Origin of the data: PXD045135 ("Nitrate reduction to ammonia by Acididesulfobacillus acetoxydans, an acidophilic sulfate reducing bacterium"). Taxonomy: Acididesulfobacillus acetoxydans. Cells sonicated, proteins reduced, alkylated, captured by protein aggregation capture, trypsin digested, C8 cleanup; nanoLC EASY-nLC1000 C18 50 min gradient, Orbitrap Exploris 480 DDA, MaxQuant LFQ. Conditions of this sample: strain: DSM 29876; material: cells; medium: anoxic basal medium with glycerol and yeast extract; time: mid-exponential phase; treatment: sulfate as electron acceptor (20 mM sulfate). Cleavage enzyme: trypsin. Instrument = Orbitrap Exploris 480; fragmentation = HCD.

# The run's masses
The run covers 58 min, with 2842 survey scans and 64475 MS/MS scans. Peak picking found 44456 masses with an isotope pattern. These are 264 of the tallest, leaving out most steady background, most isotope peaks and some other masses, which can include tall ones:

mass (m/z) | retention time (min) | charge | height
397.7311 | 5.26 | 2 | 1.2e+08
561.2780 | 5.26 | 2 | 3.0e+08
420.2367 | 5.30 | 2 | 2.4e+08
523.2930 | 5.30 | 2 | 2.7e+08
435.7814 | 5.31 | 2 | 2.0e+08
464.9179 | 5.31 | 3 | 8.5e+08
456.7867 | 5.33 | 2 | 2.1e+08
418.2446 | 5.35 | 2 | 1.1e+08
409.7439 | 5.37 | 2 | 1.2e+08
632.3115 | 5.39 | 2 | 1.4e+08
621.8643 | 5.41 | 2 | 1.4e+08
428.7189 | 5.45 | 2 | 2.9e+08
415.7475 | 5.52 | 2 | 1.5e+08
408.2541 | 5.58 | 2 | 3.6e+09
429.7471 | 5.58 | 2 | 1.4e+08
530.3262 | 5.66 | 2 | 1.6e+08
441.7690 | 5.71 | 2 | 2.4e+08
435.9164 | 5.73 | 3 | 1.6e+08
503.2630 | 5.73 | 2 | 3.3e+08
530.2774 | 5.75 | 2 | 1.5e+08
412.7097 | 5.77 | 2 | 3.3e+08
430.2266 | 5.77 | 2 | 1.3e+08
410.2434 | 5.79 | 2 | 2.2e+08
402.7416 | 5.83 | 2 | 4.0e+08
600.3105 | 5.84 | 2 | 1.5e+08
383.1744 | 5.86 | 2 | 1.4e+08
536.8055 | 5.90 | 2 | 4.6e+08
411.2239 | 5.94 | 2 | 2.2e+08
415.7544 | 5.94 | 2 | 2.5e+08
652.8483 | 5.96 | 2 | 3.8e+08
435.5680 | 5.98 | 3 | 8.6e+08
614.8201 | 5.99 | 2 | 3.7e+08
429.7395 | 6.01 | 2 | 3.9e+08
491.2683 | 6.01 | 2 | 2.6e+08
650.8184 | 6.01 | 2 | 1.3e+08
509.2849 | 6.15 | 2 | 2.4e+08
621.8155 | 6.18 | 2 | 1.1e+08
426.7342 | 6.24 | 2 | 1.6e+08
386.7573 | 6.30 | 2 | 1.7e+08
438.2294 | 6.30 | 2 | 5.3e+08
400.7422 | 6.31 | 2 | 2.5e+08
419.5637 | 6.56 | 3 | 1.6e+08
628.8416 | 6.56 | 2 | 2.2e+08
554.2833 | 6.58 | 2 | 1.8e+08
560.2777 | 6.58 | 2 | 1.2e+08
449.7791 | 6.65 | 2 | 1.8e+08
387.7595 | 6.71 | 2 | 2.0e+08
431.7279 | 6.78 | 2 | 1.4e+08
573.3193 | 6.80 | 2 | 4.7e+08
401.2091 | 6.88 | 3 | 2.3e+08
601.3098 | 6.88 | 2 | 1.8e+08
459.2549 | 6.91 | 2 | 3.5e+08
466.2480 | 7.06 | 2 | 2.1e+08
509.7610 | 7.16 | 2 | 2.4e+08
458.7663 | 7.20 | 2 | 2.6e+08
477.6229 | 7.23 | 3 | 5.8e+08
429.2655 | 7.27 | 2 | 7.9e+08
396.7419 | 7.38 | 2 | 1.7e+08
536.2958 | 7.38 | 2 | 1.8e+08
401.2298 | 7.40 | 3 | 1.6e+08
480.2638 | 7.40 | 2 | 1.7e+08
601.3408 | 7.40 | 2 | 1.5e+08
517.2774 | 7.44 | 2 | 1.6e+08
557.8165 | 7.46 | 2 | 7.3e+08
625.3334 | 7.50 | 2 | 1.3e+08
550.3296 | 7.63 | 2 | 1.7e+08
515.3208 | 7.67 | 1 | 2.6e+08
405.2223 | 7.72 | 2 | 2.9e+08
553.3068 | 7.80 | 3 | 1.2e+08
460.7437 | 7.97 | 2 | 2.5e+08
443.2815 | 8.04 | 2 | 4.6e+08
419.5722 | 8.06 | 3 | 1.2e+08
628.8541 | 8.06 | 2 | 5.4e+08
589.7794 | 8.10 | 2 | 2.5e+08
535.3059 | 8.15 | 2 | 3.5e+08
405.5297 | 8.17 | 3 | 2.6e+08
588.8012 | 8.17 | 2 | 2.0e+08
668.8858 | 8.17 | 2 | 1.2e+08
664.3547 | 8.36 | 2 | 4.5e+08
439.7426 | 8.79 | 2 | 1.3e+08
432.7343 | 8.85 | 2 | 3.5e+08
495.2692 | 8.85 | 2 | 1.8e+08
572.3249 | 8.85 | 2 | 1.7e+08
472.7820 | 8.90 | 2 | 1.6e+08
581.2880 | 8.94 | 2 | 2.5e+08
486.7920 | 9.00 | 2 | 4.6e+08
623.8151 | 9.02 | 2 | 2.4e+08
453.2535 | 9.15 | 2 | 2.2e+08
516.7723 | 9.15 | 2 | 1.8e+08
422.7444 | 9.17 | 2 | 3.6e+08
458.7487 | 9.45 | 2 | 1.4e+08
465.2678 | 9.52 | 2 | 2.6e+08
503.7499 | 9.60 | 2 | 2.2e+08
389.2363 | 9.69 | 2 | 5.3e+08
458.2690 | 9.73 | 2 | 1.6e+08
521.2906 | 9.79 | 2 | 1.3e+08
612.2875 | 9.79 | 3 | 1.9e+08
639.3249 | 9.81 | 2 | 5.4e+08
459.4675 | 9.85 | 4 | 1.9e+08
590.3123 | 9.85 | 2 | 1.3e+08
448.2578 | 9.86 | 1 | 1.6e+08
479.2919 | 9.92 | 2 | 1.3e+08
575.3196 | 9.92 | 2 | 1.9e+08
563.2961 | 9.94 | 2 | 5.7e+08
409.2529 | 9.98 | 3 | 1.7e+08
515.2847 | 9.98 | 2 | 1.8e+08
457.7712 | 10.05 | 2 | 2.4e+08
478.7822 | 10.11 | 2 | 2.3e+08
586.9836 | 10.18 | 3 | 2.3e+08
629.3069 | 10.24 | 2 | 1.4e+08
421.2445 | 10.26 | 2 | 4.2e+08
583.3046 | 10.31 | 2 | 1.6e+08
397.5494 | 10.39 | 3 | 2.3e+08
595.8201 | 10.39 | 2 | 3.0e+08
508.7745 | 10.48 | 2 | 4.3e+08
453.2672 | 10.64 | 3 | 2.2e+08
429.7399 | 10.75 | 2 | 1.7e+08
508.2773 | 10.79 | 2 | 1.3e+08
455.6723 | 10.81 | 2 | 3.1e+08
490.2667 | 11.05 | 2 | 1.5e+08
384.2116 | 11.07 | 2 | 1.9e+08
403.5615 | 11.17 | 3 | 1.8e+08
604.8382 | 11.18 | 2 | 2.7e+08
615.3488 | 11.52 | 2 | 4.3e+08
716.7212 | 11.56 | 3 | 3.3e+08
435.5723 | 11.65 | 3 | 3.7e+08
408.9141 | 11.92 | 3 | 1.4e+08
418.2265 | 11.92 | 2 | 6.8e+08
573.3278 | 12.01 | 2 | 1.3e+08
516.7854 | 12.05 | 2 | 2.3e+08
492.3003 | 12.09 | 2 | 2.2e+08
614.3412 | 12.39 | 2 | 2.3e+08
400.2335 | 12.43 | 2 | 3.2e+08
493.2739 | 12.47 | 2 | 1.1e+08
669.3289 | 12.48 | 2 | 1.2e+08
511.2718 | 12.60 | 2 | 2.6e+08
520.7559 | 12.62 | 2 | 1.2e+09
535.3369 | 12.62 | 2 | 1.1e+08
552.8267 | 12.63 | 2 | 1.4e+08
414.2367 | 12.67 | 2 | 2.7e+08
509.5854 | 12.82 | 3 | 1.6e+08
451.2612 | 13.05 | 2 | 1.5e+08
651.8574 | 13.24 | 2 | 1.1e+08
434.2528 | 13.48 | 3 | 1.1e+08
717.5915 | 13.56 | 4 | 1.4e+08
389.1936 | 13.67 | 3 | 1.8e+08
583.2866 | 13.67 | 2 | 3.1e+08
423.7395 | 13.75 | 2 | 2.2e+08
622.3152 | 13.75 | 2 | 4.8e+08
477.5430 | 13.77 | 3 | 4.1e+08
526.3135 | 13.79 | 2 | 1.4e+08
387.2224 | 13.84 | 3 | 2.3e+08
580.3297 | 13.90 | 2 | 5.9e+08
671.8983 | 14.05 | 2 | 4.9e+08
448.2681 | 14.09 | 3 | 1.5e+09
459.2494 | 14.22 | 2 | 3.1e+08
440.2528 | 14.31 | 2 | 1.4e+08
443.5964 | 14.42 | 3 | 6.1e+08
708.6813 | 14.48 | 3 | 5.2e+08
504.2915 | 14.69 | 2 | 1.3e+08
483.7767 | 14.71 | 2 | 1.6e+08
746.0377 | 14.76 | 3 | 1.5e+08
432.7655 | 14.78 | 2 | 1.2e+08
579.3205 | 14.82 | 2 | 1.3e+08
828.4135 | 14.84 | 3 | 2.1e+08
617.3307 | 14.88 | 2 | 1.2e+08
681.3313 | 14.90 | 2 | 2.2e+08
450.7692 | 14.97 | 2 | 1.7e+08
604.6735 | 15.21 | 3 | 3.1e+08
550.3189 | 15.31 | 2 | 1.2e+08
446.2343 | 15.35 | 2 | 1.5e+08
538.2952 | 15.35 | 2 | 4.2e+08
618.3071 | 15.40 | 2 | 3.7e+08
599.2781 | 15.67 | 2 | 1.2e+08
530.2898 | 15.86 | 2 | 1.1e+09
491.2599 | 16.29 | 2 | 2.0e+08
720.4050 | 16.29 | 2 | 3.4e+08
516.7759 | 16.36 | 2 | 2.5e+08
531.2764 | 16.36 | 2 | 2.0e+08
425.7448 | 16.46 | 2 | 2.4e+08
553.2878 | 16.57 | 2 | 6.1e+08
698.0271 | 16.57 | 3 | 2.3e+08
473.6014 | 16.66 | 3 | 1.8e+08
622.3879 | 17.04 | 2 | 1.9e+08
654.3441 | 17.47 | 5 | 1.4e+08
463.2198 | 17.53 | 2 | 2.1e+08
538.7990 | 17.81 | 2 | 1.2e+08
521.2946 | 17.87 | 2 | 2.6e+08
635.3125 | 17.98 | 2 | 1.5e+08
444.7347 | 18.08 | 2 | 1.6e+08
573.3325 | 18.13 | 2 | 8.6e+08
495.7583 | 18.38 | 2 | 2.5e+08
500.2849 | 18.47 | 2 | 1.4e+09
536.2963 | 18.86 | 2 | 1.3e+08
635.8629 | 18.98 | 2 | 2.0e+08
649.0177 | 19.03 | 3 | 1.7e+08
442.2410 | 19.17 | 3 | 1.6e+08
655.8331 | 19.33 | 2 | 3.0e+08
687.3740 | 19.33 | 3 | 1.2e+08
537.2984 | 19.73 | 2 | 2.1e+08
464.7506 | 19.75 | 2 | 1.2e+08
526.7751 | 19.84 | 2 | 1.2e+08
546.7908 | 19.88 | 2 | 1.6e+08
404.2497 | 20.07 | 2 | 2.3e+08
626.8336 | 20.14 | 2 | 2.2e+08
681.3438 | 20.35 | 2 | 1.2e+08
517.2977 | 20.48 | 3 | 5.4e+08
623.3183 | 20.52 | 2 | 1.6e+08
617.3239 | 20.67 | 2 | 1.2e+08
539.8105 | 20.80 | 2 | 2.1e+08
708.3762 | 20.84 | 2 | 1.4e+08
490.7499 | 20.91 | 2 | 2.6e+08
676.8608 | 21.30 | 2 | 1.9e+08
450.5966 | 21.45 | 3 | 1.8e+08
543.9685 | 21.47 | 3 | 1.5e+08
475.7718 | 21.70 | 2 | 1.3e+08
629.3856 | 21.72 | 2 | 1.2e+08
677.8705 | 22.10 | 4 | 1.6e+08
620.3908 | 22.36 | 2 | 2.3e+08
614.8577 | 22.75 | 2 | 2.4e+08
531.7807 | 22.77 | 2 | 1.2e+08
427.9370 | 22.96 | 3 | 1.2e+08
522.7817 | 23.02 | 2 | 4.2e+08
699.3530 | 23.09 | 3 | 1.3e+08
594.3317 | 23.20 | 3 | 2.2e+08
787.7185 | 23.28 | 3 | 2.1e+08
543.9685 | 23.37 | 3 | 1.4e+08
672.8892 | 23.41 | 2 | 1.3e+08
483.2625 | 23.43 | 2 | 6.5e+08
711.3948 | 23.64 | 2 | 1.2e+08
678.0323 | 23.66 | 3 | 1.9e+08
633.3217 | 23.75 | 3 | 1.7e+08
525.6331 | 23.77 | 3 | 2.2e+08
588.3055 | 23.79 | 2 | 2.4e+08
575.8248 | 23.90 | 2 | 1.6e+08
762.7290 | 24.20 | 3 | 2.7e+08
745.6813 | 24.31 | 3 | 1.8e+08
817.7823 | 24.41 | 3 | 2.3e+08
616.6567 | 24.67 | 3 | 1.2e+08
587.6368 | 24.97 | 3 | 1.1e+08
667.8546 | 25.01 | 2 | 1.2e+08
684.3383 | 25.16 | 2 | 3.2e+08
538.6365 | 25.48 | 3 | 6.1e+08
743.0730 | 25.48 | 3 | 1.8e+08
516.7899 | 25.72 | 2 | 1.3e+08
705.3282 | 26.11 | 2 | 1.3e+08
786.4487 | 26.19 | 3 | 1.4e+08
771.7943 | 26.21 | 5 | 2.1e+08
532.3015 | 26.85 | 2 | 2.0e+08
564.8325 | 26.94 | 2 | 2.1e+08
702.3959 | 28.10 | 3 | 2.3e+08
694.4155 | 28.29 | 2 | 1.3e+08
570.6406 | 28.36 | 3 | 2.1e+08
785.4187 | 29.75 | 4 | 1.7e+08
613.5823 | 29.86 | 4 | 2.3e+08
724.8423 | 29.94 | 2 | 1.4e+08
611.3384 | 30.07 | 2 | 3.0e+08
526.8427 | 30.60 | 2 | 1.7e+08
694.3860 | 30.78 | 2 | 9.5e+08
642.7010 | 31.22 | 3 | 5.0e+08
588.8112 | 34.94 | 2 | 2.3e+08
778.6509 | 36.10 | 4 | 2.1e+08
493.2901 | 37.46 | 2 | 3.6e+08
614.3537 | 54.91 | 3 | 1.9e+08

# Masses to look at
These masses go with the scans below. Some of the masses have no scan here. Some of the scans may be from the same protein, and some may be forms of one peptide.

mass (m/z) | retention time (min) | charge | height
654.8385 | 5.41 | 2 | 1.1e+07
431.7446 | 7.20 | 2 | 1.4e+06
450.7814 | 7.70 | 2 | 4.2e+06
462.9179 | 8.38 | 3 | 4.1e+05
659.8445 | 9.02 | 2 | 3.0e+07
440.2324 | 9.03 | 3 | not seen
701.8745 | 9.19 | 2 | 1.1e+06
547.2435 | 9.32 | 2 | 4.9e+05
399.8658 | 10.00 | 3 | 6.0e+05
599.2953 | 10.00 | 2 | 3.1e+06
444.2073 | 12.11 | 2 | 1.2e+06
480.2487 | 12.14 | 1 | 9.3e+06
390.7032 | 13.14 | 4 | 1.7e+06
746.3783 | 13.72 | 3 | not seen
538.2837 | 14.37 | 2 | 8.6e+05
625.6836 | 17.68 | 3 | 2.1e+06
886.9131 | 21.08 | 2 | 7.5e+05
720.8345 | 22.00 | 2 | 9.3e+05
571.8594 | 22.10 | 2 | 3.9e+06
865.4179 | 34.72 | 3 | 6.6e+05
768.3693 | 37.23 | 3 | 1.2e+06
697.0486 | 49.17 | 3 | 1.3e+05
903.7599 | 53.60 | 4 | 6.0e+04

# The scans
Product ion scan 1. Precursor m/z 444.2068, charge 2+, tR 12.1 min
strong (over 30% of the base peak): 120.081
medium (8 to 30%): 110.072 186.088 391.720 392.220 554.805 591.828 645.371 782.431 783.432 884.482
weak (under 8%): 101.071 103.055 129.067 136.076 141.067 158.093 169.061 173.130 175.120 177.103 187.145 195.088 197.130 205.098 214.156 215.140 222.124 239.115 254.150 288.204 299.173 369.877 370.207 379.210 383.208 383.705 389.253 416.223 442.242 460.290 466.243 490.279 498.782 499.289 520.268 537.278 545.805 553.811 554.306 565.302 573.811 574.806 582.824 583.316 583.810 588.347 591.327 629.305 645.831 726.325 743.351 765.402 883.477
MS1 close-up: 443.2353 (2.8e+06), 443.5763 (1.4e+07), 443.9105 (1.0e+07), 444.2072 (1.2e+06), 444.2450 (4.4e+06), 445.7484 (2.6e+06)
Best hit: GSNYSFGR
Match probability: 0.99
Other candidates: none
Marked peaks:
175.120 y1 +R
379.210 y3 +FG
466.243 y4 +S
629.305 y5 +Y
743.351 y6 +N
158.093 y1-NH3
726.325 y6-NH3
120.081 immonium F
136.076 immonium Y
Probably mixed in: FGQLTHGQATIR/3 at m/z 443.58, with b2 205.098, y2 288.204, y3 389.253, y4 460.290, y5 588.347, y6 645.371, y7 782.431, y8 883.477

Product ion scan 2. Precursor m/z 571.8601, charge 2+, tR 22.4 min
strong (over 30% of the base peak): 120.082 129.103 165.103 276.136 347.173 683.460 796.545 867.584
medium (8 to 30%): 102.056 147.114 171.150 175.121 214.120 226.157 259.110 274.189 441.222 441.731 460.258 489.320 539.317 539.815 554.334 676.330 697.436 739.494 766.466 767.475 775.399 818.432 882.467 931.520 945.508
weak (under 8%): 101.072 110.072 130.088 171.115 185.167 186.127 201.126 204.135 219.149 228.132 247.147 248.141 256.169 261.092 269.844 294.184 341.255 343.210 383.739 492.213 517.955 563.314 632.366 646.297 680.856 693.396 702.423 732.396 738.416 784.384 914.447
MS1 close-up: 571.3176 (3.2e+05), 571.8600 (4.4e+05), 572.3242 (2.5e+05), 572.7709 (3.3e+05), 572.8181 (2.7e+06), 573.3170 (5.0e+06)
Best hit: FQAILPLRGK
Match probability: 0.98
Other candidates: none
Marked peaks:
147.114 y1 +K
204.135 y2 +G
683.460 y6
796.545 y7 +I
867.584 y8 +A
276.136 b2 +FQ
347.173 b3 +A
460.258 b4 +I
129.103 y1-H2O
130.088 y1-NH3
186.127 y2-H2O
343.210 y3-NH3
259.110 b2-NH3
248.141 a2
101.072 immonium Q
120.082 immonium F
Probably mixed in: VVGLVTDGDLR/2 at m/z 572.32, with y1 175.121, b3 256.169, y6 676.330, y7 775.399, y9 945.508

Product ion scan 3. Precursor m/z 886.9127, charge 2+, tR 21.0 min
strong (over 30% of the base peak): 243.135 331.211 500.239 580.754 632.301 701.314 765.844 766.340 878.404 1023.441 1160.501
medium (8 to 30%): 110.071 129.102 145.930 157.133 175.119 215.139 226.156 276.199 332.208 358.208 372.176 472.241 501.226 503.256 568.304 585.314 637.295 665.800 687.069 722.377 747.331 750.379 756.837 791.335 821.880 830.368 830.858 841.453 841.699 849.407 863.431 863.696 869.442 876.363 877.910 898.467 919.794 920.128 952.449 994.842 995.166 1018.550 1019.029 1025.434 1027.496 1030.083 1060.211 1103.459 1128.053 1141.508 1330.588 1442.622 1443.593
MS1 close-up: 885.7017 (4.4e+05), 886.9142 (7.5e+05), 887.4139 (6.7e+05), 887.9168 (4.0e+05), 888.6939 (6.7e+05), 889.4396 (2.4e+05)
Best hit: IEEAGIHFEDEGDGVR
Match probability: 0.99
Other candidates: none
Marked peaks:
175.119 y1 +R
331.211 y3 +GV
503.256 y5 +GD
632.301 y6 +E
747.331 y7 +D
876.363 y8 +E
1023.441 y9 +F
1160.501 y10 +H
580.754 y10^2
637.295 y11^2 +I
1330.588 y12 +G
665.800 y12^2
701.314 y13^2 +A
765.844 y14^2 +E
830.368 y15^2 +E
243.135 b2 +IE
372.176 b3 +E
500.239 b5 +AG
750.379 b7 +IH
1141.508 b10 +FED
1442.622 b13 +EGD
756.837 y14-H2O^2
215.139 a2
472.241 a5
877.910 p-H2O^2
878.404 p-NH3^2
110.071 immonium H
766.340 y14^2 isotope

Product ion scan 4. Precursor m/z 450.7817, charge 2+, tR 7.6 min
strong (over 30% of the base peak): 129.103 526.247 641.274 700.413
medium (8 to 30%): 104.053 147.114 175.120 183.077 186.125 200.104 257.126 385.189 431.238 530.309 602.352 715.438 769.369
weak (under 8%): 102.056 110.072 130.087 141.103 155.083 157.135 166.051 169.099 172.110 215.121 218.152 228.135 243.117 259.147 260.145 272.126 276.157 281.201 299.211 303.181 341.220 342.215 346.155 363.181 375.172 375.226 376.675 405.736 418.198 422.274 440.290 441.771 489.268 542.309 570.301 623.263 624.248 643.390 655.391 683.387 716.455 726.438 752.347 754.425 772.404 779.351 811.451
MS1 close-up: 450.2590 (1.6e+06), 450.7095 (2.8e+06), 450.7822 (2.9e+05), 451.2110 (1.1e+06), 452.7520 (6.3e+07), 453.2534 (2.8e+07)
Best hit: GKILNVEK
Match probability: 0.90
Other candidates: none
Marked peaks:
147.114 y1 +K
276.157 y2 +E
375.226 y3 +V
489.268 y4 +N
602.352 y5 +L
715.438 y6 +I
422.274 y7^2 +K
186.125 b2 +GK
299.211 b3 +I
129.103 y1-H2O
130.087 y1-NH3
169.099 b2-NH3
281.201 b3-H2O
441.771 p-H2O^2
102.056 immonium E
Probably mixed in: AQGLVQAGR/2 at m/z 450.26, with y1 175.120, b2 200.104, b3 257.126, y3 303.181, y4 431.238, y5 530.309, y6 643.390, y7 700.413

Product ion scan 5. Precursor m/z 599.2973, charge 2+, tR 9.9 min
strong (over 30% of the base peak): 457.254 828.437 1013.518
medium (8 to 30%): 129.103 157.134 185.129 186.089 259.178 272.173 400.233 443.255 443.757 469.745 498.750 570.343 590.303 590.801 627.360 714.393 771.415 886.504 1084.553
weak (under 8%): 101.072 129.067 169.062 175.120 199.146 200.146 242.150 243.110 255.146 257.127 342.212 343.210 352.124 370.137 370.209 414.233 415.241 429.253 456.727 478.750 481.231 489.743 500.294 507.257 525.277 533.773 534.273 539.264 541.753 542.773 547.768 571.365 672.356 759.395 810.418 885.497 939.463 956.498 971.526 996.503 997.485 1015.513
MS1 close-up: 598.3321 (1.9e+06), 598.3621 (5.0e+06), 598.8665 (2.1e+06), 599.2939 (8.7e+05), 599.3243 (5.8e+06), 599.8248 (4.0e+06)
Best hit: GSNYSFGRGPR
Match probability: 0.90
Other candidates: none
Marked peaks:
175.120 y1 +R
272.173 y2 +P
939.463 y8
255.146 y2-NH3
672.356 y6-NH3
759.395 y7-NH3
Probably mixed in: LAGQGGSGLGGAPR/2 at m/z 599.32, with b2 185.129, b3 242.150, y3 343.210, b4 370.209, y4 400.233, y5 457.254, y7 627.360, y8 714.393, y9 771.415, y10 828.437, y12 1013.518, y13 1084.553

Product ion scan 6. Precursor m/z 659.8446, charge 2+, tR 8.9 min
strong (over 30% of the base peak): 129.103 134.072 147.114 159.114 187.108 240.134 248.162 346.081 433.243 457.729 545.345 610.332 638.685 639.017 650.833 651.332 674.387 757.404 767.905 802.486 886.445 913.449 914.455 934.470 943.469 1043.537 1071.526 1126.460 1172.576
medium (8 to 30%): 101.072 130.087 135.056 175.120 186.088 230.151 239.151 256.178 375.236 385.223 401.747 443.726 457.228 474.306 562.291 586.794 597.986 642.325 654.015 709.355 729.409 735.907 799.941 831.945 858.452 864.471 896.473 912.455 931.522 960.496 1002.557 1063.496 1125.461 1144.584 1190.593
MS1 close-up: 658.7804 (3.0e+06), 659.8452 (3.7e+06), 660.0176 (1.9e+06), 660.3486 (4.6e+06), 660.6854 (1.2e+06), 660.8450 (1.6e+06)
Best hit: VREPQFEGQTK
Match probability: 0.99
Other candidates: none
Marked peaks:
147.114 y1 +K
248.162 y2 +T
433.243 y4 +GQ
562.291 y5 +E
709.355 y6 +F
934.470 y8 +PQ
256.178 b2 +VR
385.223 b3 +E
610.332 b5 +PQ
757.404 b6 +F
886.445 b7 +E
443.726 b7^2
943.469 b8 +G
1071.526 b9 +Q
1172.576 b10 +T
586.794 b10^2
129.103 y1-H2O
130.087 y1-NH3
230.151 y2-H2O
239.151 b2-NH3
729.409 a6
858.452 a7
1043.537 a9
1144.584 a10
650.833 p-H2O^2
651.332 p-NH3^2
101.072 immonium Q
Probably mixed in: SVEKGKM(ox)EAAEKEAVLSR/3 at m/z 660.02, with y1 175.120, b2 187.108, y3 375.236, y4 474.306, y5 545.345, y6 674.387, y7 802.486, y8 931.522, y9 1002.557

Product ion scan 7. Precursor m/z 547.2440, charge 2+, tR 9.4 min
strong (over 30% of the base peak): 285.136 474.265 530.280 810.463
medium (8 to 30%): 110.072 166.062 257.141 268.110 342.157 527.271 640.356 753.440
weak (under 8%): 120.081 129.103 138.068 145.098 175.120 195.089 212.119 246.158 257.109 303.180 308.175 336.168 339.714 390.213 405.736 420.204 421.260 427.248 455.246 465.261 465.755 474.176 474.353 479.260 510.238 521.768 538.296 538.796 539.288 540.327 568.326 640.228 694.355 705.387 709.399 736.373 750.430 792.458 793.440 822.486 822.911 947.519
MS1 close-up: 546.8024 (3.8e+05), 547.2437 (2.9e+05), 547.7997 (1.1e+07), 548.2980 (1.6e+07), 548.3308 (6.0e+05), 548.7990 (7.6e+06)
Best hit: M(ox)DHGYLDAR
Match probability: 0.95
Other candidates: none
Marked peaks:
175.120 y1 +R
246.158 y2 +A
474.265 y4 +LD
694.355 y6 +GY
110.072 immonium H
Probably mixed in: FHGLLHSGAR/2 at m/z 547.80, with b2 285.136, y3 303.180, b3 342.157, y4 390.213, y5 527.271, b5 568.326, y6 640.356, b6 705.387, y7 753.440, y8 810.463, y9 947.519

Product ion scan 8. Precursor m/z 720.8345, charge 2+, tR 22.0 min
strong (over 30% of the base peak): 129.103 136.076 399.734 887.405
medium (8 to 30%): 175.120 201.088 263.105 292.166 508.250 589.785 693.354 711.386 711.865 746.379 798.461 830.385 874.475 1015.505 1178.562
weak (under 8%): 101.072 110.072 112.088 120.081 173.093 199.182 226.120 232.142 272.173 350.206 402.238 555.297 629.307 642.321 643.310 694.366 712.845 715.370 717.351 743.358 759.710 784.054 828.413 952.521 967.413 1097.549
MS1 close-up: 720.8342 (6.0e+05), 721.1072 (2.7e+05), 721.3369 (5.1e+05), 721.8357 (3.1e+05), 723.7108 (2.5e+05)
Relative to scan 1, this peptide measures about 553.26 Da heavier. The peaks in common include that scan's y1, y5 and y6.
Best hit: (ac)-GYYKGSNYSFGR
Match probability: 0.99
Other candidates: none
Marked peaks:
175.120 y1 +R
232.142 y2 +G
629.307 y5 +YSF
743.358 y6 +N
830.385 y7 +S
887.405 y8 +G
1015.505 y9 +K
508.250 y9^2
1178.562 y10 +Y
589.785 y10^2
263.105 b2 +(ac)-GY
292.166 internal YK
112.088 immonium R-NH3
120.081 immonium F
136.076 immonium Y

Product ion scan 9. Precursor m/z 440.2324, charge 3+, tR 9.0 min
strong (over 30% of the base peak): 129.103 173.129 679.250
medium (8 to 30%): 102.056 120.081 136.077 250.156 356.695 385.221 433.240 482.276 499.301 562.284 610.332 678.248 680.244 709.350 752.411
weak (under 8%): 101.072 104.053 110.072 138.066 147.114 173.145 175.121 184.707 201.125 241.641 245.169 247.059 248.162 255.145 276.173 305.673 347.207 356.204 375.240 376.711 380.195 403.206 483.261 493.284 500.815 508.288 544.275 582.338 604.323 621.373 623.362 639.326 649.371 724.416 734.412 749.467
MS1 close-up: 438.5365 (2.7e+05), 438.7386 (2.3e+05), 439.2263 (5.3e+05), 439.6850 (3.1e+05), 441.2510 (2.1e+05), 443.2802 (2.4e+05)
Same neutral mass as scan 6, in a different charge state and at about the same time. The peaks in common include scan 6's b3, b5, y1, y2, y4, y5 and y6.
Best hit: VREPQFEGQTK
Match probability: 0.99
Other candidates: none
Marked peaks:
147.114 y1 +K
248.162 y2 +T
433.240 y4 +GQ
562.284 y5 +E
709.350 y6 +F
385.221 b3 +VRE
482.276 b4 +P
241.641 b4^2
610.332 b5 +Q
305.673 b5^2
129.103 y1-H2O
544.275 y5-H2O
582.338 a5
101.072 immonium Q
102.056 immonium E
120.081 immonium F

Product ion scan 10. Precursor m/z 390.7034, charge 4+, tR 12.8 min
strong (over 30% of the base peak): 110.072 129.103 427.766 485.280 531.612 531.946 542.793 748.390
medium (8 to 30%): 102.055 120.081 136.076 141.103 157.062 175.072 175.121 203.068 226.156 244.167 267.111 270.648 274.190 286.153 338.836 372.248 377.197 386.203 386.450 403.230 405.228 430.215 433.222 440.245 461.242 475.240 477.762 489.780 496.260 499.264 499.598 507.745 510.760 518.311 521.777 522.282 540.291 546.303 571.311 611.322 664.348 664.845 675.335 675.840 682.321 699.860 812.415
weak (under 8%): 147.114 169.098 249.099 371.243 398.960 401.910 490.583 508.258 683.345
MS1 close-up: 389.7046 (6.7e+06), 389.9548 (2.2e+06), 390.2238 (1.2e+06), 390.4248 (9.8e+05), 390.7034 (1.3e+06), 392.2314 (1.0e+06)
Best hit: REFIHEHAHEVR
Match probability: 0.99
Other candidates: none
Marked peaks:
175.121 y1 +R
274.190 y2 +V
403.230 y3 +E
540.291 y4 +H
270.648 y4^2
611.322 y5 +A
748.390 y6 +H
507.745 y8^2 +HE
338.836 y8^3
286.153 b2 +RE
433.222 b3 +F
546.303 b4 +I
812.415 b6 +HE
475.240 b7^2 +H
510.760 b8^2 +A
522.282 y4-H2O
430.215 y7-H2O^2
405.228 a3
518.311 a4
386.203 p-H2O^4
386.450 p-NH3^4
102.055 immonium E
110.072 immonium H
120.081 immonium F

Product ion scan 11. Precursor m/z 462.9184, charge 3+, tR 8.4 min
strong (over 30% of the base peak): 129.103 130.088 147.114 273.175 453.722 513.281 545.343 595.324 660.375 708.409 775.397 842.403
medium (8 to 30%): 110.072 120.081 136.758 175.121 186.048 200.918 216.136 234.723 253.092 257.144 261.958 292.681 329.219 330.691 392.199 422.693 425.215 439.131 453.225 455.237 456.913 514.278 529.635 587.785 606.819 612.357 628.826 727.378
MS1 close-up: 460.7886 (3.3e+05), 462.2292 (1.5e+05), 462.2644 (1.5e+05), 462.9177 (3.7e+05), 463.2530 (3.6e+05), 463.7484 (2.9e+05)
Best hit: LRQDVDDLREK
Match probability: 0.99
Other candidates: none
Marked peaks:
147.114 y1 +K
545.343 y4 +LRE
273.175 y4^2
660.375 y5 +D
330.691 y5^2
775.397 y6 +D
513.281 b4
257.144 b4^2
612.357 b5 +V
727.378 b6 +D
842.403 b7 +D
129.103 y1-H2O
130.088 y1-NH3
628.826 y10-NH3^2
595.324 b5-NH3
456.913 p-H2O^3

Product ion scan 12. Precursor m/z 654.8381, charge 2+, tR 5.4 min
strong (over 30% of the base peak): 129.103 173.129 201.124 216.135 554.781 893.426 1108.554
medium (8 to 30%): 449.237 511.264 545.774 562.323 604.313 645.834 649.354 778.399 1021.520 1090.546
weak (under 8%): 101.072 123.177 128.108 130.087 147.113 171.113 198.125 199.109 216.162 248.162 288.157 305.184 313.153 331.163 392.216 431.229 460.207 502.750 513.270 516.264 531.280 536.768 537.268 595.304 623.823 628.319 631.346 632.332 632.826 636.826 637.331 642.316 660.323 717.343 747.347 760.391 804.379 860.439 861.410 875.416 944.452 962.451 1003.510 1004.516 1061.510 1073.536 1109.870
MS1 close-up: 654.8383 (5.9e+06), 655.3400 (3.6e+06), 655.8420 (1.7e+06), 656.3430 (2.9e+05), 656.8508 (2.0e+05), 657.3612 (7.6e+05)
Best hit: TVSKDESLGSGTK
Match probability: 0.99
Other candidates: none
Marked peaks:
147.113 y1 +K
248.162 y2 +T
305.184 y3 +G
392.216 y4 +S
449.237 y5 +G
562.323 y6 +L
649.354 y7 +S
778.399 y8 +E
893.426 y9 +D
1021.520 y10 +K
511.264 y10^2
1108.554 y11 +S
554.781 y11^2
604.313 y12^2 +V
201.124 b2 +TV
288.157 b3 +S
531.280 b5 +KD
660.323 b6 +E
860.439 b8 +SL
502.750 b10^2 +GS
1061.510 b11 +G
129.103 y1-H2O
130.087 y1-NH3
431.229 y5-H2O
631.346 y7-H2O
632.332 y7-NH3
760.391 y8-H2O
875.416 y9-H2O
1003.510 y10-H2O
1090.546 y11-H2O
545.774 y11-H2O^2
595.304 y12-H2O^2
513.270 b5-H2O
642.316 b6-H2O
173.129 a2
645.834 p-H2O^2
171.113 internal LG
198.125 internal SK-H2O
216.135 internal SK
313.153 internal SKD-H2O
331.163 internal SKD
460.207 internal SKDE

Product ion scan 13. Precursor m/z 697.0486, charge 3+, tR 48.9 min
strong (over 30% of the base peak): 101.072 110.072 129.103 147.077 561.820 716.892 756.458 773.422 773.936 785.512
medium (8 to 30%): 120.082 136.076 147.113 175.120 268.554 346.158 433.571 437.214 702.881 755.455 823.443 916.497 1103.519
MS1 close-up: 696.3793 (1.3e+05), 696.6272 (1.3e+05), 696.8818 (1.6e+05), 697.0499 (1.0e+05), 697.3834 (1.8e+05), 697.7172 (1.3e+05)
Best hit: no peptide assigned

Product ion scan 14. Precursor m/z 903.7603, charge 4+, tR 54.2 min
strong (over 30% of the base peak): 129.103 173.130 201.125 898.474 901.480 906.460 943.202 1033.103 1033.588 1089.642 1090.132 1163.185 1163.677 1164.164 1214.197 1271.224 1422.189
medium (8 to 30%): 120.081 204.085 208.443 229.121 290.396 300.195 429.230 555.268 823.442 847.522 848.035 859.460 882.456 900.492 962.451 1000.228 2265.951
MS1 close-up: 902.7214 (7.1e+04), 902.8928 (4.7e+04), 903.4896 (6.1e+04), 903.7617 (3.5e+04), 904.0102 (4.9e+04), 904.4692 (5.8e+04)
Best hit: SIVESVTADGLNTFLEENPAVAKKVLEKALQAAR
Match probability: 0.60
Other candidates: none
Marked peaks:
1033.103 y19^2
1089.642 y20^2 +L
1163.185 y21^2 +F
201.125 b2 +SI
300.195 b3 +V
173.130 a2
120.081 immonium F
1163.677 y21^2 isotope

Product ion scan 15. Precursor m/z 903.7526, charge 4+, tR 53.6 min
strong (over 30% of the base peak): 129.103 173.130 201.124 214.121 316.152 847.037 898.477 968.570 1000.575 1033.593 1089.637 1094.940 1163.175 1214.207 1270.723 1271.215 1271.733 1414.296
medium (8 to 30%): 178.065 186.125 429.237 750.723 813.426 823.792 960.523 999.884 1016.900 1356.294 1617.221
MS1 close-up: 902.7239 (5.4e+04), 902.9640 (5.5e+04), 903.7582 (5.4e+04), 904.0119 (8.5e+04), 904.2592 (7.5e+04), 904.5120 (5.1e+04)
Best hit: SIVESVTADGLNTFLEENPAVAKKVLEKALQAAR
Match probability: 0.60
Other candidates: none
Marked peaks:
847.037 y16^2
968.570 y18^2 +EN
1089.637 y20^2 +LE
1163.175 y21^2 +F
1270.723 y23^2 +NT
999.884 y28^3
201.124 b2 +SI
429.237 b4 +VE
173.130 a2
316.152 internal VES
1271.215 y23^2 isotope

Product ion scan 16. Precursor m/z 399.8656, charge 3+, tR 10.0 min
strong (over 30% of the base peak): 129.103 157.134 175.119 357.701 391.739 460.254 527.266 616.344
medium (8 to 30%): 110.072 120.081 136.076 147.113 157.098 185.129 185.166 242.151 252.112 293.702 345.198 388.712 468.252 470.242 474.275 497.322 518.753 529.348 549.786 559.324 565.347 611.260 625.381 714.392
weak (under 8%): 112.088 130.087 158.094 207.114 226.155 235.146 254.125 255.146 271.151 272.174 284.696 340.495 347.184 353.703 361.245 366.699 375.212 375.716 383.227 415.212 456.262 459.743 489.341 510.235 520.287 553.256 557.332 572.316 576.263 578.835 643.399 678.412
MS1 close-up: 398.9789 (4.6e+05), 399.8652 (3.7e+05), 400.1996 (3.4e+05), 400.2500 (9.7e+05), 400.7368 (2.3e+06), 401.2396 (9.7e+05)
Best hit: GSNYSFGRGPR
Match probability: 0.99
Other candidates: none
Marked peaks:
175.119 y1 +R
272.174 y2 +P
345.198 y6^2
388.712 y7^2 +S
470.242 y8^2 +Y
527.266 y9^2 +N
158.094 y1-NH3
255.146 y2-NH3
518.753 y9-NH3^2
271.151 internal GRG
112.088 immonium R-NH3
120.081 immonium F
136.076 immonium Y
Probably mixed in: ALGVSTPR/2 at m/z 400.74, with b2 185.129, b3 242.151, y4 460.254, y5 559.324, y6 616.344

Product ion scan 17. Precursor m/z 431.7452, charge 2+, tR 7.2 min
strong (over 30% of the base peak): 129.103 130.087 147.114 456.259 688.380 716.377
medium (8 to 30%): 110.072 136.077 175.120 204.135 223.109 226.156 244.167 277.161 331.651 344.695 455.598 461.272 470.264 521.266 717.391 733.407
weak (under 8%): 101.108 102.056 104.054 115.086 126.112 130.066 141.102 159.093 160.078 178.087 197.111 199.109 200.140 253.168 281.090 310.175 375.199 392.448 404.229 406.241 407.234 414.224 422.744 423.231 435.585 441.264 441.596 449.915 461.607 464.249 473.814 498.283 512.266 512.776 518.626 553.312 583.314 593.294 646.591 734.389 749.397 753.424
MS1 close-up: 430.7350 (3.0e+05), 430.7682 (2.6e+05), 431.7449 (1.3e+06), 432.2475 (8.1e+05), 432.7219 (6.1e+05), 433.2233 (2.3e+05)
Best hit: IREGPYK
Match probability: 0.99
Other candidates: none
Marked peaks:
147.114 y1 +K
310.175 y2 +Y
407.234 y3 +P
464.249 y4 +G
593.294 y5 +E
749.397 y6 +R
375.199 y6^2
456.259 b4
553.312 b5 +P
277.161 b5^2
716.377 b6 +Y
129.103 y1-H2O
130.087 y1-NH3
253.168 b2-NH3
688.380 a6
422.744 p-H2O^2
423.231 p-NH3^2
101.108 immonium K
102.056 immonium E
136.077 immonium Y

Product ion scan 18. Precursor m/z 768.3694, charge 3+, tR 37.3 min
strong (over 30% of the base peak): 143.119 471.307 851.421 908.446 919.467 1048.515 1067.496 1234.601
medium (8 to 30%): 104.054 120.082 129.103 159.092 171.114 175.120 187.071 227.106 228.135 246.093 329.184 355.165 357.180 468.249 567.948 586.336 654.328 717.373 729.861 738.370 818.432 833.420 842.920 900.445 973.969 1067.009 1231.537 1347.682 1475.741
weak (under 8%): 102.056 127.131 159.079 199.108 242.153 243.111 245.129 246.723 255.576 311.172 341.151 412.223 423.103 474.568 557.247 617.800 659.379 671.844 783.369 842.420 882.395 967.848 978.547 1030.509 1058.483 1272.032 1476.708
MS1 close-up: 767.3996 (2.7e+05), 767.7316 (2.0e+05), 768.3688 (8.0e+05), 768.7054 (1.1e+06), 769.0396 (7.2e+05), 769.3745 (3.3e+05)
Best hit: GLGEMNPEQLWETTMDPAKR
Match probability: 0.99
Other candidates: none
Marked peaks:
175.120 y1 +R
471.307 y4 +PAK
586.336 y5 +D
717.373 y6 +M
818.432 y7 +T
919.467 y8 +T
1048.515 y9 +E
1234.601 y10 +W
617.800 y10^2
1347.682 y11 +L
1475.741 y12 +Q
738.370 y12^2
851.421 y14^2 +PE
908.446 y15^2 +N
973.969 y16^2 +M
1067.009 y18^2 +GE
171.114 b2 +GL
228.135 b3 +G
357.180 b4 +E
1030.509 y9-H2O
729.861 y12-NH3^2
842.420 y14-H2O^2
842.920 y14-NH3^2
1058.483 y18-NH3^2
143.119 a2
329.184 a4
159.079 internal GE-CO
187.071 internal GE
199.108 internal PE-CO
227.106 internal PE
242.153 internal QL
246.093 internal MN
341.151 internal NPE
355.165 internal PEQ
412.223 internal DPAK
468.249 internal PEQL
654.328 internal PEQLW
783.369 internal PEQLWE
102.056 immonium E
104.054 immonium M
159.092 immonium W

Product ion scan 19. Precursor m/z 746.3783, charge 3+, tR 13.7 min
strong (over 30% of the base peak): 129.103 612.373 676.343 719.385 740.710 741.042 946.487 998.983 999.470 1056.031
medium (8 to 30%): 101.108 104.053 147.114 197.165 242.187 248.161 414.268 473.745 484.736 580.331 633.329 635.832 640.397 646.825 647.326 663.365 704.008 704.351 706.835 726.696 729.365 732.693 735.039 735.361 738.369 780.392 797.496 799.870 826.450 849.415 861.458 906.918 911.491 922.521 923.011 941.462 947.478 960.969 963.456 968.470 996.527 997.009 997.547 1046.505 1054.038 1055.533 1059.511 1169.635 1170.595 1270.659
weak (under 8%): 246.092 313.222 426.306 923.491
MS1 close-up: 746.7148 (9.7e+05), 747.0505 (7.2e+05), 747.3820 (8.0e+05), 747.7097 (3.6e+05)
Best hit: MNGNVYRQDYAQGKPTGPLK
Match probability: 0.90
Other candidates: none
Marked peaks:
147.114 y1 +K
414.268 y4 +GPL
612.373 y6 +PT
797.496 y8 +GK
580.331 y11^2 +YAQ
861.458 y15^2
996.527 y18^2 +GNV
246.092 b2 +MN
963.456 b8
129.103 y1-H2O
242.187 y2-H2O
740.710 p-NH3^3
101.108 immonium K
104.053 immonium M
741.042 p-NH3^3 isotope

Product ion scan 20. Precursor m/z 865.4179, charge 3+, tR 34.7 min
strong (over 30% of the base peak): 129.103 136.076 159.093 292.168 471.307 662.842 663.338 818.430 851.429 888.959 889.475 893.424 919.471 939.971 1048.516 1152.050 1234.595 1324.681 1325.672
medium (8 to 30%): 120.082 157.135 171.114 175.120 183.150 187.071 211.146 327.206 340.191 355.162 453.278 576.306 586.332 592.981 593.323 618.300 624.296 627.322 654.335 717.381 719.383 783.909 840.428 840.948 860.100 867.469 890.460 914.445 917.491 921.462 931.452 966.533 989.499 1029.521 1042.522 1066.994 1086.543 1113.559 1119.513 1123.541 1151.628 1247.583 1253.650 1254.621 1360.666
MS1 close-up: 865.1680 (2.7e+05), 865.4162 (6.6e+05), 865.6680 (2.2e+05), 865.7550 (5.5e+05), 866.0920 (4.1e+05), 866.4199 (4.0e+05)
Compared with scan 18, the neutral mass is about 291.15 Da heavier. Recurring here: that scan's y5, y6, y7, y8, y9, y10, y14^2 and y18^2.
Best hit: YKGLGEMNPEQLWETTMDPAKR
Match probability: 0.99
Other candidates: none
Marked peaks:
175.120 y1 +R
471.307 y4 +PAK
586.332 y5 +D
717.381 y6 +M
818.430 y7 +T
919.471 y8 +T
1048.516 y9 +E
1234.595 y10 +W
851.429 y14^2
1066.994 y18^2
1123.541 y19^2 +L
1152.050 y20^2 +G
292.168 b2 +YK
893.424 b8
1119.513 b10 +PE
1247.583 b11 +Q
624.296 b11^2
1360.666 b12 +L
171.114 internal GL
187.071 internal GE
355.162 internal PEQ
136.076 immonium Y
159.093 immonium W

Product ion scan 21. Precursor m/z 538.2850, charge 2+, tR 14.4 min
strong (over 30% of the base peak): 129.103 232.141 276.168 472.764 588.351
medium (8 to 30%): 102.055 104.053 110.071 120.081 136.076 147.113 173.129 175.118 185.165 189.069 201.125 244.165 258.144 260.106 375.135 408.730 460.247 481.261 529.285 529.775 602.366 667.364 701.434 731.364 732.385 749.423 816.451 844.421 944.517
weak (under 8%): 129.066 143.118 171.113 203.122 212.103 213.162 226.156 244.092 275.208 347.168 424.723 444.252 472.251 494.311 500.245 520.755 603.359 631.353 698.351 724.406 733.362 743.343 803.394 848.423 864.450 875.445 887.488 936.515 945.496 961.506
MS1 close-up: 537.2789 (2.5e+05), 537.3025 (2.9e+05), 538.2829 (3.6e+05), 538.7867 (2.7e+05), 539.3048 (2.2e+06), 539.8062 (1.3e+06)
Best hit: MGADIKIDGR
Match probability: 0.99
Other candidates: none
Marked peaks:
175.118 y1 +R
232.141 y2 +G
347.168 y3 +D
460.247 y4 +I
588.351 y5 +K
701.434 y6 +I
816.451 y7 +D
408.730 y7^2
887.488 y8 +A
444.252 y8^2
944.517 y9 +G
472.764 y9^2
189.069 b2 +MG
260.106 b3 +A
375.135 b4 +D
844.421 b8
529.285 p-H2O^2
529.775 p-NH3^2
244.092 internal GAD
104.053 immonium M

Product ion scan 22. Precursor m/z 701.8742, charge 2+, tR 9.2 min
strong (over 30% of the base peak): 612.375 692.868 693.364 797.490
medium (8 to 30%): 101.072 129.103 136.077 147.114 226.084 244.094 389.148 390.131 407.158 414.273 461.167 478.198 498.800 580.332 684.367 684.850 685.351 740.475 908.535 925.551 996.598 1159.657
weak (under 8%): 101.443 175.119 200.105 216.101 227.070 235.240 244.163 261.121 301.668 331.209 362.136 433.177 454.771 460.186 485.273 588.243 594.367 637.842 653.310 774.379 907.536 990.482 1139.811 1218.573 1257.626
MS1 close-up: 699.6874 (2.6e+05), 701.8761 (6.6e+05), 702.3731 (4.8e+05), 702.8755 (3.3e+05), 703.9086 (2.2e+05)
Relative to scan 19, the neutral mass is about 834.38 Da lighter. Shared peaks include that scan's y1, y4, y6, y8 and y11^2.
Best hit: QDYAQGKPTGPLK
Match probability: 0.99
Other candidates: none
Marked peaks:
147.114 y1 +K
414.273 y4 +GPL
612.375 y6 +PT
740.475 y7 +K
797.490 y8 +G
925.551 y9 +Q
996.598 y10 +A
498.800 y10^2
1159.657 y11 +Y
580.332 y11^2
637.842 y12^2 +D
244.094 b2 +QD
407.158 b3 +Y
478.198 b4 +A
129.103 y1-H2O
594.367 y6-H2O
907.536 y9-H2O
908.535 y9-NH3
454.771 y9-NH3^2
226.084 b2-H2O
227.070 b2-NH3
389.148 b3-H2O
390.131 b3-NH3
460.186 b4-H2O
461.167 b4-NH3
588.243 b5-H2O
101.072 a1
216.101 a2
692.868 p-H2O^2
693.364 p-NH3^2
200.105 internal AQ
136.077 immonium Y

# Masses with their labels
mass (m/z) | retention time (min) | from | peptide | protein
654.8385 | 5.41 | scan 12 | TVSKDESLGSGTK | gyrB
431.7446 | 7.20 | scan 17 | IREGPYK | murA
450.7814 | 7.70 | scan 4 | GKILNVEK | gyrB
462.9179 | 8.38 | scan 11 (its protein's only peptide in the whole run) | LRQDVDDLREK | ABC-1 domain protein (A0A8S0VVX7) (rests on one peptide)
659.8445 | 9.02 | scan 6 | VREPQFEGQTK | gyrB
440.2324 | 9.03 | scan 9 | VREPQFEGQTK | gyrB
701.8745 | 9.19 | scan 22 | QDYAQGKPTGPLK | gyrB
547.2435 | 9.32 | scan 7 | M(ox)DHGYLDAR | murA
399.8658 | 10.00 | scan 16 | GSNYSFGRGPR | Peptidase S1C (A0A8S0WE20)
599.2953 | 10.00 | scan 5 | GSNYSFGRGPR | Peptidase S1C (A0A8S0WE20)
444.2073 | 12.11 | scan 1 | GSNYSFGR | Peptidase S1C (A0A8S0WE20)
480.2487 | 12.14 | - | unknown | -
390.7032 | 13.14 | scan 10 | REFIHEHAHEVR | gyrB
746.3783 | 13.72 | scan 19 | MNGNVYRQDYAQGKPTGPLK | gyrB
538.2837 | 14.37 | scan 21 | MGADIKIDGR | murA
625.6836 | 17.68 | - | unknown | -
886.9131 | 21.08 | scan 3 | IEEAGIHFEDEGDGVR | murA
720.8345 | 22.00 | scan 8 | (ac)-GYYKGSNYSFGR | Peptidase S1C (A0A8S0WE20)
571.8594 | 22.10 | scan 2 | FQAILPLRGK | gyrB
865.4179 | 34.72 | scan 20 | YKGLGEMNPEQLWETTMDPAKR | gyrB
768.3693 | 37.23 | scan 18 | GLGEMNPEQLWETTMDPAKR | gyrB
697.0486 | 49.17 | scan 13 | unknown | -
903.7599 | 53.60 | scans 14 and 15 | SIVESVTADGLNTFLEENPAVAKKVLEKALQAAR (uncertain) | gyrB, if the peptide is right

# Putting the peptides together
- Scans 1, 5, 8 and 16: 3 peptides of Peptidase S1C (DEACI_0399, A0A8S0WE20). These scans cover residues 2-16 of its 381 residues.
- Scans 2, 4, 6, 9, 10, 12, 18, 19, 20 and 22: 9 peptides of DNA gyrase subunit B (gyrB, A0A8S0WL58). These scans cover residues 176-208, 368-378, 481-496, 609-630 and 659-670 of its 674 residues. Scans 14 and 15 may belong here too.
- Scans 3, 7, 17 and 21: 4 peptides of UDP-N-acetylglucosamine 1-carboxyvinyltransferase (murA, A0A8S0VVK7). These scans cover residues 139-147, 266-281, 283-289 and 340-349 of its 416 residues.